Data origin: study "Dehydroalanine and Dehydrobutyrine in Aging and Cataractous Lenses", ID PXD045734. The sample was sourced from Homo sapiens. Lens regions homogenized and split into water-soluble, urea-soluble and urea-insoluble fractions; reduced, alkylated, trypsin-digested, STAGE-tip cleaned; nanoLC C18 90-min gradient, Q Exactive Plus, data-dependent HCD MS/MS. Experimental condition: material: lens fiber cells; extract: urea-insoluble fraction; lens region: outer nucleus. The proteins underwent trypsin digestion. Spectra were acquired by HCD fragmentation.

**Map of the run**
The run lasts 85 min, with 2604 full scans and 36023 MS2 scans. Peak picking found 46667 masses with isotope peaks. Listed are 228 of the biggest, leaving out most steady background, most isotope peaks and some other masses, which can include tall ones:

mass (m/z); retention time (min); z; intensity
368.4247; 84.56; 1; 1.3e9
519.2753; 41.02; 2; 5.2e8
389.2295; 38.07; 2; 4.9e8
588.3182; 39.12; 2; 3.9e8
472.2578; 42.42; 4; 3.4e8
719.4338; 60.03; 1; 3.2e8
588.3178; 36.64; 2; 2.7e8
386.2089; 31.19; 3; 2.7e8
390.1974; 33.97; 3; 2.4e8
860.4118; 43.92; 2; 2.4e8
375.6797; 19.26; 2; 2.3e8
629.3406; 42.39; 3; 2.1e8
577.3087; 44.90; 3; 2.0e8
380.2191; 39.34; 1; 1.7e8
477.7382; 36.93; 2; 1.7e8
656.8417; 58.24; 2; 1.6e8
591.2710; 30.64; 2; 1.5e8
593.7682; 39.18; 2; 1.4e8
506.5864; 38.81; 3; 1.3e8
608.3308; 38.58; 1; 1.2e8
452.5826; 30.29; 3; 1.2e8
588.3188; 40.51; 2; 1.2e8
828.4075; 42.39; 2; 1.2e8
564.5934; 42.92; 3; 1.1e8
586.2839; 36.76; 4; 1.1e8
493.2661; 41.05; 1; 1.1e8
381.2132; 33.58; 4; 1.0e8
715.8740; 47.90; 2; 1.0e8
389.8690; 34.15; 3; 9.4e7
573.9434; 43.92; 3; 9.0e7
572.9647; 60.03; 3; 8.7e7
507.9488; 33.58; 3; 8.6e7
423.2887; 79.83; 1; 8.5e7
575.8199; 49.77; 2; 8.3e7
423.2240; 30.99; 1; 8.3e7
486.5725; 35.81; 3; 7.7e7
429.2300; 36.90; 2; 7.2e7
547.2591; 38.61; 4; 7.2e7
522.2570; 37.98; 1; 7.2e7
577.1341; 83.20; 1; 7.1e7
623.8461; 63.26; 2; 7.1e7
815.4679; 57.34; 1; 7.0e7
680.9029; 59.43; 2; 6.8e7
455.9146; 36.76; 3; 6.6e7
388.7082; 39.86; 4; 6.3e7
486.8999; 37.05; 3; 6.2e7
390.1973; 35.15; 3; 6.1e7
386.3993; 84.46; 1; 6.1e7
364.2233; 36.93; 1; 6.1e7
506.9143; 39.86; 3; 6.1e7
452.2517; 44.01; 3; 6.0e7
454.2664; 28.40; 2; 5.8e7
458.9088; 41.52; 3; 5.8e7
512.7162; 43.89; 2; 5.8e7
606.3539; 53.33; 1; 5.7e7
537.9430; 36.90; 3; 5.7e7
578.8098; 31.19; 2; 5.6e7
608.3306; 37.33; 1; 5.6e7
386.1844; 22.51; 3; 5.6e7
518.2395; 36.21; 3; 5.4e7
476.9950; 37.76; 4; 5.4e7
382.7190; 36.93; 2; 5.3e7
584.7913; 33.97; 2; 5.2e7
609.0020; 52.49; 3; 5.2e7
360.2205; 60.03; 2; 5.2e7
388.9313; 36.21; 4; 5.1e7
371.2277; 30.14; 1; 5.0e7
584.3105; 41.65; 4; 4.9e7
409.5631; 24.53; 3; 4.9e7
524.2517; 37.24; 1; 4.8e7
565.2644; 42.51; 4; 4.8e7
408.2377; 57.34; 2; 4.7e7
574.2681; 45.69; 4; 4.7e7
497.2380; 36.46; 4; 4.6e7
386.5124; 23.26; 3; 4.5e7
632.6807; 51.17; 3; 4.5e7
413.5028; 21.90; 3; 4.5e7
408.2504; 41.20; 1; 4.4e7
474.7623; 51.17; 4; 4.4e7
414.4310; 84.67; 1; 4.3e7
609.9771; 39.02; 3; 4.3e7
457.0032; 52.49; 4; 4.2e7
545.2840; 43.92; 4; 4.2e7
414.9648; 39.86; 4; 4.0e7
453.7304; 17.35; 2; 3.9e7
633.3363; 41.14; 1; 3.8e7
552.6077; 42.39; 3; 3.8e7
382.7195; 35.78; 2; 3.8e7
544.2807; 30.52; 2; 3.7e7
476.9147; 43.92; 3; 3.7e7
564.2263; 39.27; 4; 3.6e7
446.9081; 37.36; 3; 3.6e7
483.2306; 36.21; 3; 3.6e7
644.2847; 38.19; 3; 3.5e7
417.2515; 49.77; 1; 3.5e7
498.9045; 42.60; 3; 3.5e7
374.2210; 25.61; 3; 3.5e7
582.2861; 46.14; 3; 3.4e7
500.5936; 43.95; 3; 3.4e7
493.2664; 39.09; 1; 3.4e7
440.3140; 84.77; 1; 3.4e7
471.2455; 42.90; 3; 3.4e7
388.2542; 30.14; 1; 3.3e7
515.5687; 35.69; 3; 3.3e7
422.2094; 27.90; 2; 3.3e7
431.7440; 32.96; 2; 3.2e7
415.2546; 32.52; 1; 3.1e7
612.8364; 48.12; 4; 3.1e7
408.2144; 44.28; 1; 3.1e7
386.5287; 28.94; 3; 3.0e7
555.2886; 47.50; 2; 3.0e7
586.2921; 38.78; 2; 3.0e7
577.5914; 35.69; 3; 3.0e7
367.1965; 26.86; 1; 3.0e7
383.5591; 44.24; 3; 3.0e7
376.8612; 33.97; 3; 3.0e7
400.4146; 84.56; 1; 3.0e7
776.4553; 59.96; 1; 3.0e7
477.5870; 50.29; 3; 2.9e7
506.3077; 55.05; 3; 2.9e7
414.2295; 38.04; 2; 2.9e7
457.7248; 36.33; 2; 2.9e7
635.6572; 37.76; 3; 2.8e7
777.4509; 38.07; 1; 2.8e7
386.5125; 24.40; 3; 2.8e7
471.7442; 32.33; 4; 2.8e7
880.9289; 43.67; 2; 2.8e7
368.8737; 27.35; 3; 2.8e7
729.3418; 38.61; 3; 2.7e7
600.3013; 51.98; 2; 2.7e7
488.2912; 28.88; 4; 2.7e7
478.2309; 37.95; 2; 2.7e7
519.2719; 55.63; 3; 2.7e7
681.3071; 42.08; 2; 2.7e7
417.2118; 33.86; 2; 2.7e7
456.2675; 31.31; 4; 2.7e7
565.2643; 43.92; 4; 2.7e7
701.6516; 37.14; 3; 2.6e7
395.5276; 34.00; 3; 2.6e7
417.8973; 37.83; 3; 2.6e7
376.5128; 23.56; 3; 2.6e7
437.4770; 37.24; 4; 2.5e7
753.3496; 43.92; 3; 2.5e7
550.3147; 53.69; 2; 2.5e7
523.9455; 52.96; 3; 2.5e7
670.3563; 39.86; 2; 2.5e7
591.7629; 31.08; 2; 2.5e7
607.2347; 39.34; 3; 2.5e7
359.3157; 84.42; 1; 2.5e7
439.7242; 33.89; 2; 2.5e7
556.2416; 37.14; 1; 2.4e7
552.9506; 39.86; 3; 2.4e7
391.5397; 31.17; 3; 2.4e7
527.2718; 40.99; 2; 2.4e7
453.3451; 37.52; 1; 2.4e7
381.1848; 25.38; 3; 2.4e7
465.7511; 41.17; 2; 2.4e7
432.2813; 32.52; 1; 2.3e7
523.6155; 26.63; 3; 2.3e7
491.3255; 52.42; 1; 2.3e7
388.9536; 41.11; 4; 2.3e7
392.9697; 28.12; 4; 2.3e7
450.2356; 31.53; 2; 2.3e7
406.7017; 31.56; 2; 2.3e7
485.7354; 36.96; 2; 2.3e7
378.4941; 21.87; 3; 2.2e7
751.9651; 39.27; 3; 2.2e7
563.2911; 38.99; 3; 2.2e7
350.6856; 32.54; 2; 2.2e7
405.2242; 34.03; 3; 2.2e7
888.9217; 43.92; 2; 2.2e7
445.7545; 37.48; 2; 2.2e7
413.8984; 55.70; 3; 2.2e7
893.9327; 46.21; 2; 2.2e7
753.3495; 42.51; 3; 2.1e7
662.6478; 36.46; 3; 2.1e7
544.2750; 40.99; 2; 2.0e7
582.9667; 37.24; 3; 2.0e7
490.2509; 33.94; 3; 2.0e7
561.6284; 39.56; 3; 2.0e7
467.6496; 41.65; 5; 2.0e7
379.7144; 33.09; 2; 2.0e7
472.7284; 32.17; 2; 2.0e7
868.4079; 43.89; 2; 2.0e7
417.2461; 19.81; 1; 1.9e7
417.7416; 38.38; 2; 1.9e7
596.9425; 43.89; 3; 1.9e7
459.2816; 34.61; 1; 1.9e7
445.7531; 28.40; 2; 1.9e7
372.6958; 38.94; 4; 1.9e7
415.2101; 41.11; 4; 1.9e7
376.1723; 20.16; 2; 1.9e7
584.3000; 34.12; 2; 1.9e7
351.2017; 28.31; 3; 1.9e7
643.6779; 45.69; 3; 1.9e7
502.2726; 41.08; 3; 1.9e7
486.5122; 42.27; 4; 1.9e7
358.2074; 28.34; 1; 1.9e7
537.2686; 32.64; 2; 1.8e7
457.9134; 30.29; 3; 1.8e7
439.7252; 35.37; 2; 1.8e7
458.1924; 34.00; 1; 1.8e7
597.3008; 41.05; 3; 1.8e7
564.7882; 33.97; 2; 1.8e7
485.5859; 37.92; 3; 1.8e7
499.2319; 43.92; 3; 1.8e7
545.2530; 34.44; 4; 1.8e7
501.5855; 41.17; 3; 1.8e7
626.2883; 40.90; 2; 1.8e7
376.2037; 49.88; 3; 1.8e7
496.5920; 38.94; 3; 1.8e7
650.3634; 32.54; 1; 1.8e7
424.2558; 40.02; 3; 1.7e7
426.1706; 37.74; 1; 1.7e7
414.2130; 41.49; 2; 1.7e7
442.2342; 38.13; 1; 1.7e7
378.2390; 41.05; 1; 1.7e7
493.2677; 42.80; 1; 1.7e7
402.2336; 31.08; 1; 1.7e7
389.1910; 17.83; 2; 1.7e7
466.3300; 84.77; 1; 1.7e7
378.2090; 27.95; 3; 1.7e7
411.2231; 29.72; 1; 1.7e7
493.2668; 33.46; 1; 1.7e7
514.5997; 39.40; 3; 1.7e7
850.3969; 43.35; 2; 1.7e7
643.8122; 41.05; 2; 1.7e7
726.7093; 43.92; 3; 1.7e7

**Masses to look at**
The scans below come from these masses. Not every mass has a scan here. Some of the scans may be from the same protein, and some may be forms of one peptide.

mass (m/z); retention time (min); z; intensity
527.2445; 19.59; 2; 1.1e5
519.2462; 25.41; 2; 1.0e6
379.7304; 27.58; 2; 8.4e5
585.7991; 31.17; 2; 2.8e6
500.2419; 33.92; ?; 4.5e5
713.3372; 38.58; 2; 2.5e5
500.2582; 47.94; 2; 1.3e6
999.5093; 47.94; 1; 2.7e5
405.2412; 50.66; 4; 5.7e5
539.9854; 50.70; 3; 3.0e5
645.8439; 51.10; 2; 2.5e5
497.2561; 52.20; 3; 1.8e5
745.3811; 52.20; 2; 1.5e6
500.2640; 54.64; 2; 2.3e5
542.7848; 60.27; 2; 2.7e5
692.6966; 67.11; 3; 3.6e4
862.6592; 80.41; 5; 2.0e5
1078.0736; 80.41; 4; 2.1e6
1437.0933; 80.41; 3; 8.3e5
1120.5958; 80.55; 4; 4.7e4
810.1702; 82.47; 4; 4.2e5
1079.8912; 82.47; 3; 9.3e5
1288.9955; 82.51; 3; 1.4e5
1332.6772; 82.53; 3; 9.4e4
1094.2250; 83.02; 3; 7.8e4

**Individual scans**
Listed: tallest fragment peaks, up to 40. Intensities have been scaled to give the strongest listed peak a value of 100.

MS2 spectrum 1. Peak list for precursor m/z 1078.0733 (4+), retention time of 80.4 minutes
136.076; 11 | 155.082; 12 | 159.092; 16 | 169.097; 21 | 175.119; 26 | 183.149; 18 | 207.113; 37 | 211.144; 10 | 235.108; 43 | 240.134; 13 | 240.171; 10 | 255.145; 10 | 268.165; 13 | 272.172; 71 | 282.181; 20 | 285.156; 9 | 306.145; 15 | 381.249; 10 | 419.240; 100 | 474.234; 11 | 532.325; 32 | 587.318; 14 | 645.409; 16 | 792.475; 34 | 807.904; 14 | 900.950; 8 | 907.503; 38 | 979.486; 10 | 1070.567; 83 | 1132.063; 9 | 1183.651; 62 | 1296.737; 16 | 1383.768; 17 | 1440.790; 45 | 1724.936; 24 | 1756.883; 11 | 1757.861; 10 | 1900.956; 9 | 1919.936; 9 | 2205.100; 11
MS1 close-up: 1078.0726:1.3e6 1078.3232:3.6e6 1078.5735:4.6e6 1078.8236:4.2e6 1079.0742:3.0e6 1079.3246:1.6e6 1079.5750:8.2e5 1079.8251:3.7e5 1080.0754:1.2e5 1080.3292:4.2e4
Peptide call: SFAPAILTGNFTNHWVYWVGPIIGGGLGSLLYDFLLFPR
Probability correct: 99%
From: Lens fiber major intrinsic protein (MIP, P30301)
What each peak is: 175.119 y1 | 272.172 y2 | 419.240 y3 | 532.325 y4 | 645.409 y5 | 792.475 y6 | 907.503 y7 | 1070.567 y8 | 1183.651 y9 | 1296.737 y10 | 1383.768 y11 | 1440.790 y12 | 1724.936 y16 | 235.108 b2 | 306.145 b3 | 474.234 b5 | 587.318 b6 | 1756.883 b16 | 1919.936 b17 | 2205.100 b19 | 255.145 y2-NH3 | 207.113 a2 | 155.082 internal GP | 169.097 internal AP | 183.149 internal PI-CO | 211.144 internal PI | 240.134 internal APA | 268.165 internal GPI | 282.181 internal PAI | 285.156 internal IGGG | 381.249 internal GPII | 136.076 immonium Y | 159.092 immonium W

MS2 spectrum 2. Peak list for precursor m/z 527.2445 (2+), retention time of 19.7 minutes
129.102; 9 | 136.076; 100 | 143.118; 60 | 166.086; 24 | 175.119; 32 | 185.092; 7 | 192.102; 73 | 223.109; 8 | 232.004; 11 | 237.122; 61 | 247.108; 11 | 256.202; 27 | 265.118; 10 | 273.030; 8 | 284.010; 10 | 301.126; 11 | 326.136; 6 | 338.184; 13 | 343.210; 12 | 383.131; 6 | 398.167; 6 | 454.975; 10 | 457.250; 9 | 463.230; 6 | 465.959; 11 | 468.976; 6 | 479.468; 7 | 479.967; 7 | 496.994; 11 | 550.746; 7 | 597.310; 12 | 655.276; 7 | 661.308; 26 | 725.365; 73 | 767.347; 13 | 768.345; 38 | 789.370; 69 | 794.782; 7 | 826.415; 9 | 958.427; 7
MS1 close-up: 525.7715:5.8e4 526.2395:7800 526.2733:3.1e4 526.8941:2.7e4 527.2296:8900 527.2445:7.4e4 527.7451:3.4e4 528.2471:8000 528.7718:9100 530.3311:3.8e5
Peptide call: YTGAGM(ox)NPAR
Probability correct: 99%
From: Lens fiber major intrinsic protein (MIP, P30301)
What each peak is: 175.119 y1 | 343.210 y3 | 457.250 y4 | 661.308 y6 | 789.370 y8 | 265.118 b2 | 597.310 y6-CH4SO | 725.365 y8-CH4SO | 826.415 y9-CH4SO | 247.108 b2-H2O | 237.122 a2 | 136.076 immonium Y

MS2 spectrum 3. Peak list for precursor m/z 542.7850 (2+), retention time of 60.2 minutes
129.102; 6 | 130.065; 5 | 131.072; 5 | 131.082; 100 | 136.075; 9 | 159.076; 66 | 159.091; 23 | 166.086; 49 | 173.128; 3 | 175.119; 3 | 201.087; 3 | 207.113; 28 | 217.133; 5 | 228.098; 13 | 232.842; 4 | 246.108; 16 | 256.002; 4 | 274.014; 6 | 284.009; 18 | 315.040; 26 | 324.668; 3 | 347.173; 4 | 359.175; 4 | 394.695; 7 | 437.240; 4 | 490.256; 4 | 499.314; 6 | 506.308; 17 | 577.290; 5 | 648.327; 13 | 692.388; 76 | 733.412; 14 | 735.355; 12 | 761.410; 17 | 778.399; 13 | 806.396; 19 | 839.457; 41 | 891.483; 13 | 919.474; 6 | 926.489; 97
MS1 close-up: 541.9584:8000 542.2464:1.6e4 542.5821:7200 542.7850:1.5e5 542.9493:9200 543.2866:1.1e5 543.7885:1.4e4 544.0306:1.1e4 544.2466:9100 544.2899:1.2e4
Peptide call: SASFWRAIF
Probability correct: 99%
From: Lens fiber major intrinsic protein (MIP, P30301)
What each peak is: 166.086 y1 | 506.308 y4 | 692.388 y5 | 839.457 y6 | 926.489 y7 | 159.076 b2 | 246.108 b3 | 735.355 b6 | 806.396 b7 | 919.474 b8 | 490.256 y8-H2O^2 | 228.098 b3-H2O | 359.175 b6-H2O^2 | 394.695 b7-H2O^2 | 131.082 a2 | 778.399 a7 | 891.483 a8 | 577.290 internal SFWR | 159.091 immonium W

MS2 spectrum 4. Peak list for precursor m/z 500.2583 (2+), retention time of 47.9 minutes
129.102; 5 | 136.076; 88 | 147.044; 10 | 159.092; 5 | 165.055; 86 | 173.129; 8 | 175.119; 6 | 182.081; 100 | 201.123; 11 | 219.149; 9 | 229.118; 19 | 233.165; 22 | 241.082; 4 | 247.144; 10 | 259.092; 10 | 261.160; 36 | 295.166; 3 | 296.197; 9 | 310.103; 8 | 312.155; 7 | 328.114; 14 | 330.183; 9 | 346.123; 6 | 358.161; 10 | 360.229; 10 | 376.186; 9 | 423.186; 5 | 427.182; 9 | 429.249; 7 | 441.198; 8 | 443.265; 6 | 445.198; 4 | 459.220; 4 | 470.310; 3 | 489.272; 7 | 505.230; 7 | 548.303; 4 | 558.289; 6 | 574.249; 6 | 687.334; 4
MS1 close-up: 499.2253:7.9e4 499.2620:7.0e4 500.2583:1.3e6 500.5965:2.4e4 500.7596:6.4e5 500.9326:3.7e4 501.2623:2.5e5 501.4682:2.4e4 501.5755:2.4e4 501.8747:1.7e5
Peptide call: IFVEESIY
Probability correct: 98%
From: Aldehyde dehydrogenase 1A1 (ALDH1A1, P00352) (or a close relative)
What each peak is: 182.081 y1 | 295.166 y2 | 261.160 b2 | 360.229 b3 | 489.272 b4 | 687.334 b6-H2O | 233.165 a2 | 173.129 internal SI-CO | 201.123 internal SI | 219.149 internal FV-CO | 229.118 internal VE | 241.082 internal EE-H2O | 247.144 internal FV | 259.092 internal EE | 328.114 internal EES-H2O | 346.123 internal EES | 358.161 internal VEE | 376.186 internal FVE | 505.230 internal FVEE | 136.076 immonium Y

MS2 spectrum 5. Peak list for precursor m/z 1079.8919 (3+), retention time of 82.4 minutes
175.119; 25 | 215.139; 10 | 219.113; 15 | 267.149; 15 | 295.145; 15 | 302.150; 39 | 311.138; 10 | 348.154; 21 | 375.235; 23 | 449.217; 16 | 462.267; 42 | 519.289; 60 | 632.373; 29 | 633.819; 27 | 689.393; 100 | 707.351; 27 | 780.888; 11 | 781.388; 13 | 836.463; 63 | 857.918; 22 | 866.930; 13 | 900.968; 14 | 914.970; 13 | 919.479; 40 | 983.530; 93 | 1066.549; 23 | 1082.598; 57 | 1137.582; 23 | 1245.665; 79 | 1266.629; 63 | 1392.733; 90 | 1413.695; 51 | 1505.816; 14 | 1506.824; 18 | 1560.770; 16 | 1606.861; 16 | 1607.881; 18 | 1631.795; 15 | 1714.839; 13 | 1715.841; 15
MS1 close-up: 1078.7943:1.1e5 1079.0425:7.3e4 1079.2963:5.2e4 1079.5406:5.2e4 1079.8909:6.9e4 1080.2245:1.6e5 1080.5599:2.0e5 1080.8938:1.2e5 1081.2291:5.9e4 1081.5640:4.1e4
Peptide call: SASFWRAIFAEFFATLFYVFFGLGSSLR
Probability correct: 99%
From: Lens fiber major intrinsic protein (MIP, P30301)
What each peak is: 175.119 y1 | 375.235 y3 | 462.267 y4 | 519.289 y5 | 632.373 y6 | 689.393 y7 | 836.463 y8 | 983.530 y9 | 1082.598 y10 | 1245.665 y11 | 1392.733 y12 | 1505.816 y13 | 1606.861 y14 | 919.479 b8 | 1066.549 b9 | 1137.582 b10 | 1266.629 b11 | 633.819 b11^2 | 1413.695 b12 | 707.351 b12^2 | 1560.770 b13 | 780.888 b13^2 | 1631.795 b14 | 866.930 b15^2 | 1714.839 b15-H2O | 857.918 b15-H2O^2 | 215.139 internal TL | 219.113 internal FA | 267.149 internal FF-CO | 295.145 internal FF | 311.138 internal FY | 348.154 internal FAE | 781.388 b13^2 iso1 | 1506.824 y13 iso1 | 1715.841 b15-H2O iso1

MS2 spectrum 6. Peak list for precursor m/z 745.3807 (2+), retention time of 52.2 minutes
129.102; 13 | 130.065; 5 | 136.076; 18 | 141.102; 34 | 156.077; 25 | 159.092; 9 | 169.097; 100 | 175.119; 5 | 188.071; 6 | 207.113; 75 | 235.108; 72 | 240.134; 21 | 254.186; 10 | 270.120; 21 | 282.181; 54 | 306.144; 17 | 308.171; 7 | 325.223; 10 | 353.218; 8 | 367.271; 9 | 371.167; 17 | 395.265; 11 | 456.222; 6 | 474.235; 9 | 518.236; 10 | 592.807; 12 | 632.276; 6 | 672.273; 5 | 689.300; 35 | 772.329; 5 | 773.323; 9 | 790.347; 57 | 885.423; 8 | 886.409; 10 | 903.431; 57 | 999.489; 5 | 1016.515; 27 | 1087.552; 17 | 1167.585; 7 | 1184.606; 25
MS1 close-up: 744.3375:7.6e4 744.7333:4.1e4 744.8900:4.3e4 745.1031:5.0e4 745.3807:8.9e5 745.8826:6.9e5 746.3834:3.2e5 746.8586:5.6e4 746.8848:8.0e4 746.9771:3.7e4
Against scan 1, the neutral mass is about 2819.52 Da lighter. The peaks in common include that scan's b2, b3 and b5.
Peptide call: SFAPAILTGNFTNH
Probability correct: 99%
From: Lens fiber major intrinsic protein (MIP, P30301)
What each peak is: 156.077 y1 | 270.120 y2 | 371.167 y3 | 518.236 y4 | 632.276 y5 | 689.300 y6 | 790.347 y7 | 903.431 y8 | 1016.515 y9 | 1087.552 y10 | 1184.606 y11 | 592.807 y11^2 | 235.108 b2 | 306.144 b3 | 474.235 b5 | 672.273 y6-NH3 | 772.329 y7-H2O | 773.323 y7-NH3 | 885.423 y8-H2O | 886.409 y8-NH3 | 999.489 y9-NH3 | 1167.585 y11-NH3 | 456.222 b5-H2O | 207.113 a2 | 141.102 internal AP-CO | 169.097 internal AP | 240.134 internal APA | 282.181 internal PAI | 353.218 internal APAI | 395.265 internal PAIL

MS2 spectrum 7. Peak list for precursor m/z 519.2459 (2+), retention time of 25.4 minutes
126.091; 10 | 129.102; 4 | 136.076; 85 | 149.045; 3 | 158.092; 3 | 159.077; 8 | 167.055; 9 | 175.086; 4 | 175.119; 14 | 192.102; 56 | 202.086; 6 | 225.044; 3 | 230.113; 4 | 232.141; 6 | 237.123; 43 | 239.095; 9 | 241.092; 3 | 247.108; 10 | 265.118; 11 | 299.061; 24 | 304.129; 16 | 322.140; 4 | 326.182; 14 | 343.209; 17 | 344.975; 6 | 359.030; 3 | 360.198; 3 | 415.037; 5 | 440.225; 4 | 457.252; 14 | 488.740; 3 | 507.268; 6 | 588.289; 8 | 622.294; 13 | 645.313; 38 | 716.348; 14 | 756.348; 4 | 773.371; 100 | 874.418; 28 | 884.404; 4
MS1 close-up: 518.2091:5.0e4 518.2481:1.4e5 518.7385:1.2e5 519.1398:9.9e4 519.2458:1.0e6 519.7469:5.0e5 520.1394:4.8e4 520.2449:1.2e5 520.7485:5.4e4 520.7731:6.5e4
Relative to scan 2, the neutral mass is about 16.00 Da lighter. Shared peaks include scan 2's b2, y1, y3 and y4. Shifted by that mass: scan 2's y6 to 645.313, y8 to 773.371.
Peptide call: YTGAGMNPAR
Probability correct: 99%
From: Lens fiber major intrinsic protein (MIP, P30301)
What each peak is: 175.119 y1 | 343.209 y3 | 457.252 y4 | 588.289 y5 | 645.313 y6 | 716.348 y7 | 773.371 y8 | 874.418 y9 | 265.118 b2 | 322.140 b3 | 158.092 y1-NH3 | 326.182 y3-NH3 | 440.225 y4-NH3 | 756.348 y8-NH3 | 247.108 b2-H2O | 304.129 b3-H2O | 237.123 a2 | 159.077 internal TG | 230.113 internal TGA | 136.076 immonium Y

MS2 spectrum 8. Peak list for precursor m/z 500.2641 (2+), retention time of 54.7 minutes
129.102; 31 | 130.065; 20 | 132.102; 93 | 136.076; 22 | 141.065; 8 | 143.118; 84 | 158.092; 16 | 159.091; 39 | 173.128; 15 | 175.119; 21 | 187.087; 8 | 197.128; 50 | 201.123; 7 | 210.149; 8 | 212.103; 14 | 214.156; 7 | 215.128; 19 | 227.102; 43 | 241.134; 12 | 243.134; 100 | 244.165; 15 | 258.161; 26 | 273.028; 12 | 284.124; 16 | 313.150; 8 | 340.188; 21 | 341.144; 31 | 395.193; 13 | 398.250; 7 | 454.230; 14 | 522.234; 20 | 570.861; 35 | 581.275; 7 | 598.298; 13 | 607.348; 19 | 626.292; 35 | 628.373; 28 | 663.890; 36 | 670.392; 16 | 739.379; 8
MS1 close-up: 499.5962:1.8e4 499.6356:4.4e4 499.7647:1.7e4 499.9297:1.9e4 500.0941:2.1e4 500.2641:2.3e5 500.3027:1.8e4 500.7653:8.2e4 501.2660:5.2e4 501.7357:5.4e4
Peptide call: WVGGPEIEL
Probability correct: 70%
Runners-up: something else (prob. 30%)
From: T-complex protein 1 subunit epsilon (CCT5, P48643), if the peptide is right
What each peak is: 132.102 y1 | 626.292 b6 | 739.379 b7 | 243.134 y2-H2O | 258.161 a2 | 598.298 a6 | 212.103 internal GGP | 284.124 internal GPE | 340.188 internal PEI | 341.144 internal GGPE | 159.091 immonium W

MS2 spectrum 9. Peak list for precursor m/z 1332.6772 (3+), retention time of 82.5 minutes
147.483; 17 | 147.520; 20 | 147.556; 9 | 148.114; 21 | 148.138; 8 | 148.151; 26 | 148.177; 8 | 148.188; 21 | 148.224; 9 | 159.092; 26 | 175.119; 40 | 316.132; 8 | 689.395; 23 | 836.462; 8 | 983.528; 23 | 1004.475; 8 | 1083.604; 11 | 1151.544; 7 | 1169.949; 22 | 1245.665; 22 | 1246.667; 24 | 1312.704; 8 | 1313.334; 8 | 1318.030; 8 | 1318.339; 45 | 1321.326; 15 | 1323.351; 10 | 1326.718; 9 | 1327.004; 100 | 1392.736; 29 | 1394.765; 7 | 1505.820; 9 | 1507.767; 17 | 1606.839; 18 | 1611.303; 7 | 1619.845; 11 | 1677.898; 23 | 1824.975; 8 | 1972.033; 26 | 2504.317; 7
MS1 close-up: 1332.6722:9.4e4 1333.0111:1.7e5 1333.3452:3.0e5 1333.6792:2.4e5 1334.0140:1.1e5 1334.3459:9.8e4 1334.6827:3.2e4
Peptide call: no reliable match

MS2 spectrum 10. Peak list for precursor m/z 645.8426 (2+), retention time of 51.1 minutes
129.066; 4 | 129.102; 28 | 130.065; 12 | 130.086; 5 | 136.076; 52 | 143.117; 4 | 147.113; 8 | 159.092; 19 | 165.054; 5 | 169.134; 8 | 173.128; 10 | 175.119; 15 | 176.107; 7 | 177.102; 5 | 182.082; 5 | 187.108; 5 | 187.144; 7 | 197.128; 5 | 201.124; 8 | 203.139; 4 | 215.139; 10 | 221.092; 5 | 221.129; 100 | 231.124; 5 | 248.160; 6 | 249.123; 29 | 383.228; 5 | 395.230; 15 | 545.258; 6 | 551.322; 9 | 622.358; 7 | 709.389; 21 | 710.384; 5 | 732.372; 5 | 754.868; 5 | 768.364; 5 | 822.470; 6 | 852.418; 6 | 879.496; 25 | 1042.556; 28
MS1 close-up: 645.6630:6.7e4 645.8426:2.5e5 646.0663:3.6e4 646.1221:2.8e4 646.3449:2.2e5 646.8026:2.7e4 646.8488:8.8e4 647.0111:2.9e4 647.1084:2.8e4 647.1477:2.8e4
Peptide call: TFYGLSAGVFTK
Probability correct: 99%
From: Aldehyde dehydrogenase 1A1 (ALDH1A1, P00352)
What each peak is: 147.113 y1 | 248.160 y2 | 395.230 y3 | 551.322 y5 | 622.358 y6 | 709.389 y7 | 822.470 y8 | 879.496 y9 | 1042.556 y10 | 249.123 b2 | 129.102 y1-H2O | 130.086 y1-NH3 | 221.129 a2 | 129.066 internal AG | 173.128 internal LS-CO | 201.124 internal LS | 221.092 internal YG | 136.076 immonium Y

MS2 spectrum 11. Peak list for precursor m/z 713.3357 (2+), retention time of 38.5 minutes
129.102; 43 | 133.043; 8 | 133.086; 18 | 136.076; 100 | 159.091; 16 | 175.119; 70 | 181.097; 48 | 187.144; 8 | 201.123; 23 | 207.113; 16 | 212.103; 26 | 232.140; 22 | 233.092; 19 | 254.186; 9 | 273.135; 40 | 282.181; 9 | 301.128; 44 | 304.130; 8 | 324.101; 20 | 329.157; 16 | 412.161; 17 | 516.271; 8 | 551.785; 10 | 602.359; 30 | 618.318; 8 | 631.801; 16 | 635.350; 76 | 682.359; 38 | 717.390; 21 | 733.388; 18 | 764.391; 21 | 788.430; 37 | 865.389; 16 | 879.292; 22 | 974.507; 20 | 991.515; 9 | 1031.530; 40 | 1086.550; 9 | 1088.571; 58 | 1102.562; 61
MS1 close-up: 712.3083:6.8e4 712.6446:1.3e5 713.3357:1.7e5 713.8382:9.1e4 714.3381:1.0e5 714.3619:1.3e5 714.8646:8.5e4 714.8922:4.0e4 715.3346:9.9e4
Peptide call: YC(cam)AGWADKIQ(deam)GR
Probability correct: 98%
From: Aldehyde dehydrogenase 1A1 (ALDH1A1, P00352)
What each peak is: 175.119 y1 | 232.140 y2 | 602.359 y5 | 717.390 y6 | 788.430 y7 | 974.507 y8 | 1031.530 y9 | 516.271 y9^2 | 1102.562 y10 | 551.785 y10^2 | 631.801 y11^2 | 324.101 b2 | 133.043 immonium C(cam) | 136.076 immonium Y | 159.091 immonium W

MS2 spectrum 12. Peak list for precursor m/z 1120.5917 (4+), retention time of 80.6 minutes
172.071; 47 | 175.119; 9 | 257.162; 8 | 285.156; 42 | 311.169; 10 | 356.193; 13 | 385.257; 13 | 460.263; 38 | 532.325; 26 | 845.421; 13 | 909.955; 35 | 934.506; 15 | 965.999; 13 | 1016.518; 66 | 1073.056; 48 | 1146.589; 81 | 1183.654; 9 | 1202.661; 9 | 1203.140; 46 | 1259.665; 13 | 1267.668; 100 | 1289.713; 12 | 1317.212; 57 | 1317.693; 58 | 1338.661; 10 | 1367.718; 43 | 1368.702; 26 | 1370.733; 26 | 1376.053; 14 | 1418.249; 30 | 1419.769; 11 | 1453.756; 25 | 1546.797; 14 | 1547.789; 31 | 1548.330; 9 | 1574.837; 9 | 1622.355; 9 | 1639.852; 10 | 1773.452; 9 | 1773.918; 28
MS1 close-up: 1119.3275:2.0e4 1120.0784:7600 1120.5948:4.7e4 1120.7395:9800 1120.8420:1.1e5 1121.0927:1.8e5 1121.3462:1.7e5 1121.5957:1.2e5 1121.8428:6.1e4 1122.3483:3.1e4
Peptide call: GNLALNTLHPAVSVGQ(deam)ATTVEIFLTLQFVLC(cam)IFATYDERR
Probability correct: 70%
Runners-up: GNLALNTLHPAVSVGQATTVEIFLTLQFVLC(cam)IFATYDERR via the M+1 peak (prob. 10%); GNLALN(deam)TLHPAVSVGQATTVEIFLTLQFVLC(cam)IFATYDERR (prob. 10%)
Either deamidation, or the instrument picked a heavier isotope.
From: Lens fiber major intrinsic protein (MIP, P30301)
What each peak is (top candidate): 175.119 y1 | 460.263 y3 | 845.421 y13^2 | 965.999 y15^2 | 1016.518 y16^2 | 1073.056 y17^2 | 1146.589 y18^2 | 1203.140 y19^2 | 1267.668 y20^2 | 1317.212 y21^2 | 1367.718 y22^2 | 1418.249 y23^2 | 1453.756 y24^2 | 1546.797 y26^2 | 1639.852 y28^2 | 1773.452 y31^2 | 172.071 b2 | 285.156 b3 | 356.193 b4 | 934.506 b9 | 1183.654 b12-H2O | 1370.733 b14-NH3 | 257.162 a3

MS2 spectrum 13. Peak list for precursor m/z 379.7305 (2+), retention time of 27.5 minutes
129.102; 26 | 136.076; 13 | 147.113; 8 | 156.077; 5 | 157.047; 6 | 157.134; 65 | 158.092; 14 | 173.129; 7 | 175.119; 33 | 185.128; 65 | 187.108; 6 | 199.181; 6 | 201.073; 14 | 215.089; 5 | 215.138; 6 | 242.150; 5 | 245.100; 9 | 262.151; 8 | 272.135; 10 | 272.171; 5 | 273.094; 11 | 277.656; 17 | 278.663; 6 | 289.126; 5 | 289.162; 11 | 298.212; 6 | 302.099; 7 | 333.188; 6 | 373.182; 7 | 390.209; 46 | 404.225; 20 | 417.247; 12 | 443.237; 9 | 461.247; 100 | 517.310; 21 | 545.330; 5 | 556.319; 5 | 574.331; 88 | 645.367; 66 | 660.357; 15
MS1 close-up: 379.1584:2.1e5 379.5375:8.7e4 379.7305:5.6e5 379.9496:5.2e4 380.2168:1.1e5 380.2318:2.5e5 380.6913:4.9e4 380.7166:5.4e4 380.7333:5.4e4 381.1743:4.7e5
Peptide call: IAIATGGR
Probability correct: 90%
Runners-up: LAIAQSR (prob. 10%)
Different peptides fit this precursor.
From: T-complex protein 1 subunit epsilon (CCT5, P48643)
What each peak is (top candidate): 175.119 y1 | 289.162 y3 | 390.209 y4 | 461.247 y5 | 574.331 y6 | 645.367 y7 | 185.128 b2 | 298.212 b3 | 158.092 y1-NH3 | 272.135 y3-NH3 | 373.182 y4-NH3 | 443.237 y5-H2O | 556.319 y6-H2O | 278.663 y6-H2O^2 | 157.134 a2

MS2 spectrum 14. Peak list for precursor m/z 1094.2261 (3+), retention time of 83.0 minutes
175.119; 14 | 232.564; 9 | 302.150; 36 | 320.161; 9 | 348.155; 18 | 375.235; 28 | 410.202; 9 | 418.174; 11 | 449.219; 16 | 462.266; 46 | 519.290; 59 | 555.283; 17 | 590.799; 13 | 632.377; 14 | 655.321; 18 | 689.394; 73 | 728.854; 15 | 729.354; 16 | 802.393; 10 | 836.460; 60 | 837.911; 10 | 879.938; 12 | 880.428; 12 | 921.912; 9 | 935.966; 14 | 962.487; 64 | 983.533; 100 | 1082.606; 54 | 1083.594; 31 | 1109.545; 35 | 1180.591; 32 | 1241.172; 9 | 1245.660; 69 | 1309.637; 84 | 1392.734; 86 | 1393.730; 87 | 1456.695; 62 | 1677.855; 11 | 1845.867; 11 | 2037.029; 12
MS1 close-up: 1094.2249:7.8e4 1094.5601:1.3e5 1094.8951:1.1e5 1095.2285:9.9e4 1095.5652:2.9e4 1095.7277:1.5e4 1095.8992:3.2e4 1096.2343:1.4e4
Peptide call: (carb)-SASFWRAIFAEFFATLFYVFFGLGSSLR
Probability correct: 45%
Runners-up: something else (prob. 55%)
From: Lens fiber major intrinsic protein (MIP, P30301), if the peptide is right
What each peak is: 175.119 y1 | 375.235 y3 | 462.266 y4 | 519.290 y5 | 632.377 y6 | 689.394 y7 | 836.460 y8 | 983.533 y9 | 1082.606 y10 | 1245.660 y11 | 1392.734 y12 | 962.487 b8 | 1109.545 b9 | 555.283 b9^2 | 1180.591 b10 | 590.799 b10^2 | 1309.637 b11 | 655.321 b11^2 | 1456.695 b12 | 728.854 b12^2 | 802.393 b13^2 | 837.911 b14^2 | 418.174 b4-H2O | 935.966 b16-H2O^2 | 302.150 internal FAT-H2O | 320.161 internal FAT | 348.155 internal FAE | 729.354 b12^2 iso1 | 1393.730 y12 iso1

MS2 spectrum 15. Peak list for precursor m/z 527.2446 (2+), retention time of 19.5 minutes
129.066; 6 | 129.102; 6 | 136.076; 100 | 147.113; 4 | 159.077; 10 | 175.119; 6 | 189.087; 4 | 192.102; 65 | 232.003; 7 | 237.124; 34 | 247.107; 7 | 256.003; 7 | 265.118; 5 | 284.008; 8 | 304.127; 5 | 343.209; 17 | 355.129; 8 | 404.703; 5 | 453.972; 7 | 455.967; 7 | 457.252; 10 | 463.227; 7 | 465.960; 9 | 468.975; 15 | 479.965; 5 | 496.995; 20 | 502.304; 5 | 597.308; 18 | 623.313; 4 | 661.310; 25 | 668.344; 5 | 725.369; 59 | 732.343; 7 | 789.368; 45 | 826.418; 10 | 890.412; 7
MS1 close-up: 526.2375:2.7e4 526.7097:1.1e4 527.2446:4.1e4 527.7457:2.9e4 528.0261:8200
Same precursor as scan 2 and at about the same time. Recurring here: scan 2's b2, y1, y3, y4, y6 and y8.
Peptide call: YTGAGM(ox)NPAR
Probability correct: 99%
From: Lens fiber major intrinsic protein (MIP, P30301)
What each peak is: 175.119 y1 | 343.209 y3 | 457.252 y4 | 661.310 y6 | 732.343 y7 | 789.368 y8 | 890.412 y9 | 265.118 b2 | 597.308 y6-CH4SO | 668.344 y7-CH4SO | 725.369 y8-CH4SO | 826.418 y9-CH4SO | 247.107 b2-H2O | 304.127 b3-H2O | 237.124 a2 | 129.066 internal GA | 159.077 internal TG | 136.076 immonium Y

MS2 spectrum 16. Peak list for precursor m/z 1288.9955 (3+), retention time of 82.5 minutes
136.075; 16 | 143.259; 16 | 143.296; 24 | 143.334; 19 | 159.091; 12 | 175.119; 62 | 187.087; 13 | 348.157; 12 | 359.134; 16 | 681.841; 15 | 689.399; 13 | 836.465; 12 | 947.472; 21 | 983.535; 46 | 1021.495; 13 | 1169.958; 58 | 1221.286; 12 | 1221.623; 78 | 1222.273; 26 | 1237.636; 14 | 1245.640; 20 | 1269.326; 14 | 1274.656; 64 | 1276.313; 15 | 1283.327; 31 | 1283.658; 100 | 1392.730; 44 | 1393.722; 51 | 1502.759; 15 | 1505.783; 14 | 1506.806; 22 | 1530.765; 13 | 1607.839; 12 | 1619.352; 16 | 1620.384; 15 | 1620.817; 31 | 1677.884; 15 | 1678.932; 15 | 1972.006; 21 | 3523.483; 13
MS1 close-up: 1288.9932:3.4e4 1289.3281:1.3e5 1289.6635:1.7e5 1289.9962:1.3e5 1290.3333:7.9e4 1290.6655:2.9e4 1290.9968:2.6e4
Peptide call: (carb)-WELRSASFWRAIFAEFFATLFYVFFGLGSSLR
Probability correct: 30%
Runners-up: something else (prob. 70%)
From: Lens fiber major intrinsic protein (MIP, P30301), if the peptide is right
What each peak is: 175.119 y1 | 689.399 y7 | 836.465 y8 | 983.535 y9 | 1245.640 y11 | 1392.730 y12 | 1677.884 y15 | 1972.006 y17 | 1619.352 y28^2 | 359.134 b2 | 681.841 b10^2 | 947.472 b15^2 | 1283.327 p-NH3^3 | 348.157 internal FAE | 136.075 immonium Y | 159.091 immonium W | 1283.658 p-NH3^3 iso1 | 1393.722 y12 iso1

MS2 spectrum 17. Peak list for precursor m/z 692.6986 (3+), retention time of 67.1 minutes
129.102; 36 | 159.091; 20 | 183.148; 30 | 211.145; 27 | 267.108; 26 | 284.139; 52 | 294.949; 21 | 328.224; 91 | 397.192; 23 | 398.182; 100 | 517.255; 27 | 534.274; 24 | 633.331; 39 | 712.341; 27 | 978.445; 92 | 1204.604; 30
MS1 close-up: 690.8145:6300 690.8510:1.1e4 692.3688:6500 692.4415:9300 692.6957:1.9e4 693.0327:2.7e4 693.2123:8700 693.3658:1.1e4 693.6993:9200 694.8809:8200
Peptide call: HEPIGVC(cam)GQIIPWNFPLV
Probability correct: 90%
From: Aldehyde dehydrogenase 1A1 (ALDH1A1, P00352)
What each peak is: 328.224 y3 | 267.108 b2 | 534.274 b5 | 633.331 b6 | 397.192 b7^2 | 978.445 b9 | 1204.604 b11 | 183.148 internal PI-CO | 211.145 internal PI | 284.139 internal PW | 398.182 internal PWN | 159.091 immonium W

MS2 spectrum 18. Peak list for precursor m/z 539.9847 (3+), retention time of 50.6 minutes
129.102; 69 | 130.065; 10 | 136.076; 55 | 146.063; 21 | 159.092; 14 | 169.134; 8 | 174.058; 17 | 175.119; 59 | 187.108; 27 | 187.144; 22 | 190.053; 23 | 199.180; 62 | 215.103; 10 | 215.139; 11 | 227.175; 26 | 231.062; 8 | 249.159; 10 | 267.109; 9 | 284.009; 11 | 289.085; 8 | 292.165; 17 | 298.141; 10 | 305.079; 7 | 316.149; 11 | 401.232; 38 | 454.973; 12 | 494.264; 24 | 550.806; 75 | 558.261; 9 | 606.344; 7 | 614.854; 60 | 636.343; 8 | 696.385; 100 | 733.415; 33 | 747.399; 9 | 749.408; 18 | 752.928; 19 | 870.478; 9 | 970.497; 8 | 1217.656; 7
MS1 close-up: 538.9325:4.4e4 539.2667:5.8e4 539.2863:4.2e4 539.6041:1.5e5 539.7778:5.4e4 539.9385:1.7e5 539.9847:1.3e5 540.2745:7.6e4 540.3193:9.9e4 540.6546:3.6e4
Peptide call: LLYKLADLIERDR
Probability correct: 99%
From: Aldehyde dehydrogenase 1A1 (ALDH1A1, P00352)
What each peak is: 175.119 y1 | 401.232 y6^2 | 494.264 y8^2 | 550.806 y9^2 | 614.854 y10^2 | 696.385 y11^2 | 752.928 y12^2 | 227.175 b2 | 558.261 y4-NH3 | 970.497 y8-NH3 | 606.344 y10-NH3^2 | 199.180 a2 | 292.165 internal YK | 136.076 immonium Y

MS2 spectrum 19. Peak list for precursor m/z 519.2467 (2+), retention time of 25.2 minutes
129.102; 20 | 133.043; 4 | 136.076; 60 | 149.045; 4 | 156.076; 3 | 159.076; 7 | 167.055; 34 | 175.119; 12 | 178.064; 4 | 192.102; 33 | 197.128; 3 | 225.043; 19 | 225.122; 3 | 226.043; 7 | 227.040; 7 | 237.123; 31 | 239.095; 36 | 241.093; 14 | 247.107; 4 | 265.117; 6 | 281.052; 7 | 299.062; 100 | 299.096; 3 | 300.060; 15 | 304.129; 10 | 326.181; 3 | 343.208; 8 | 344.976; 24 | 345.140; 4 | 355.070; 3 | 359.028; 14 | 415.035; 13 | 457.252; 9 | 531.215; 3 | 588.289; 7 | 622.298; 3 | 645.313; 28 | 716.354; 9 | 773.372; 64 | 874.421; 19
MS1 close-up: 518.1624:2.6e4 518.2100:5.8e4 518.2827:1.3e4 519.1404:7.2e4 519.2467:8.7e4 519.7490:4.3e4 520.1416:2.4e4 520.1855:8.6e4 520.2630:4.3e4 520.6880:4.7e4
The same precursor as scan 7 and at about the same time. Shared peaks include that scan's y1, y3, y4, y5, y6, y7, y8 and y9.
Peptide call: YTGAGMNPAR
Probability correct: 99%
From: Lens fiber major intrinsic protein (MIP, P30301)
What each peak is: 175.119 y1 | 343.208 y3 | 457.252 y4 | 588.289 y5 | 645.313 y6 | 716.354 y7 | 773.372 y8 | 874.421 y9 | 265.117 b2 | 326.181 y3-NH3 | 247.107 b2-H2O | 304.129 b3-H2O | 237.123 a2 | 159.076 internal TG | 136.076 immonium Y

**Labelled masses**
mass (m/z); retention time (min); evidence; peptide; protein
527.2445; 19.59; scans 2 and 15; YTGAGM(ox)NPAR; MIP
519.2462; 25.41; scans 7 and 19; YTGAGMNPAR; MIP
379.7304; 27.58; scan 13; IAIATGGR; CCT5
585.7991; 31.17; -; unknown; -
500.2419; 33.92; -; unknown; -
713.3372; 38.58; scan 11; YC(cam)AGWADKIQ(deam)GR; ALDH1A1
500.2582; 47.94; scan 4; IFVEESIY; ALDH1A1 (or a close relative)
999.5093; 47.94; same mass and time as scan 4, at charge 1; IFVEESIY; ALDH1A1 (or a close relative)
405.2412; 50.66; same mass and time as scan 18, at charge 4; LLYKLADLIERDR; ALDH1A1
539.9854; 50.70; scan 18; LLYKLADLIERDR; ALDH1A1
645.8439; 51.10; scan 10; TFYGLSAGVFTK; ALDH1A1
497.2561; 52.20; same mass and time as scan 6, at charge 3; SFAPAILTGNFTNH; MIP
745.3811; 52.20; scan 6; SFAPAILTGNFTNH; MIP
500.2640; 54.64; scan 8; WVGGPEIEL (uncertain); CCT5, if the peptide is right
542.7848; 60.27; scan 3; SASFWRAIF; MIP
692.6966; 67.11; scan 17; HEPIGVC(cam)GQIIPWNFPLV; ALDH1A1
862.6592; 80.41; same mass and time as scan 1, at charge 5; SFAPAILTGNFTNHWVYWVGPIIGGGLGSLLYDFLLFPR; MIP
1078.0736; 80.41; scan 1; SFAPAILTGNFTNHWVYWVGPIIGGGLGSLLYDFLLFPR; MIP
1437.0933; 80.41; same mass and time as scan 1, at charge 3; SFAPAILTGNFTNHWVYWVGPIIGGGLGSLLYDFLLFPR; MIP
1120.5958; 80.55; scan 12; GNLALNTLHPAVSVGQ(deam)ATTVEIFLTLQFVLC(cam)IFATYDERR (uncertain); MIP
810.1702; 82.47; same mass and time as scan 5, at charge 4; SASFWRAIFAEFFATLFYVFFGLGSSLR; MIP
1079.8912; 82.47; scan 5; SASFWRAIFAEFFATLFYVFFGLGSSLR; MIP
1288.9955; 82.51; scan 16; (carb)-WELRSASFWRAIFAEFFATLFYVFFGLGSSLR (only a guess); MIP, if the peptide is right
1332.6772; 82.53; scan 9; unknown; -
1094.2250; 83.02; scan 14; (carb)-SASFWRAIFAEFFATLFYVFFGLGSSLR (only a guess); MIP, if the peptide is right

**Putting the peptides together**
- Scans 1, 2, 3, 5, 6, 7, 12, 15 and 19: 6 peptides of Lens fiber major intrinsic protein (MIP, P30301). These scans cover residues 6-33, 114-153 and 178-226 of its 263 residues. Scans 14 and 16 may belong here too.
- Scans 4, 10, 11, 17 and 18: 5 peptides of Aldehyde dehydrogenase 1A1 (ALDH1A1, P00352). These scans cover residues 88-100, 132-143, 157-174, 309-316 and 424-435 of its 501 residues. 1 of the peptides could also come from a close relative.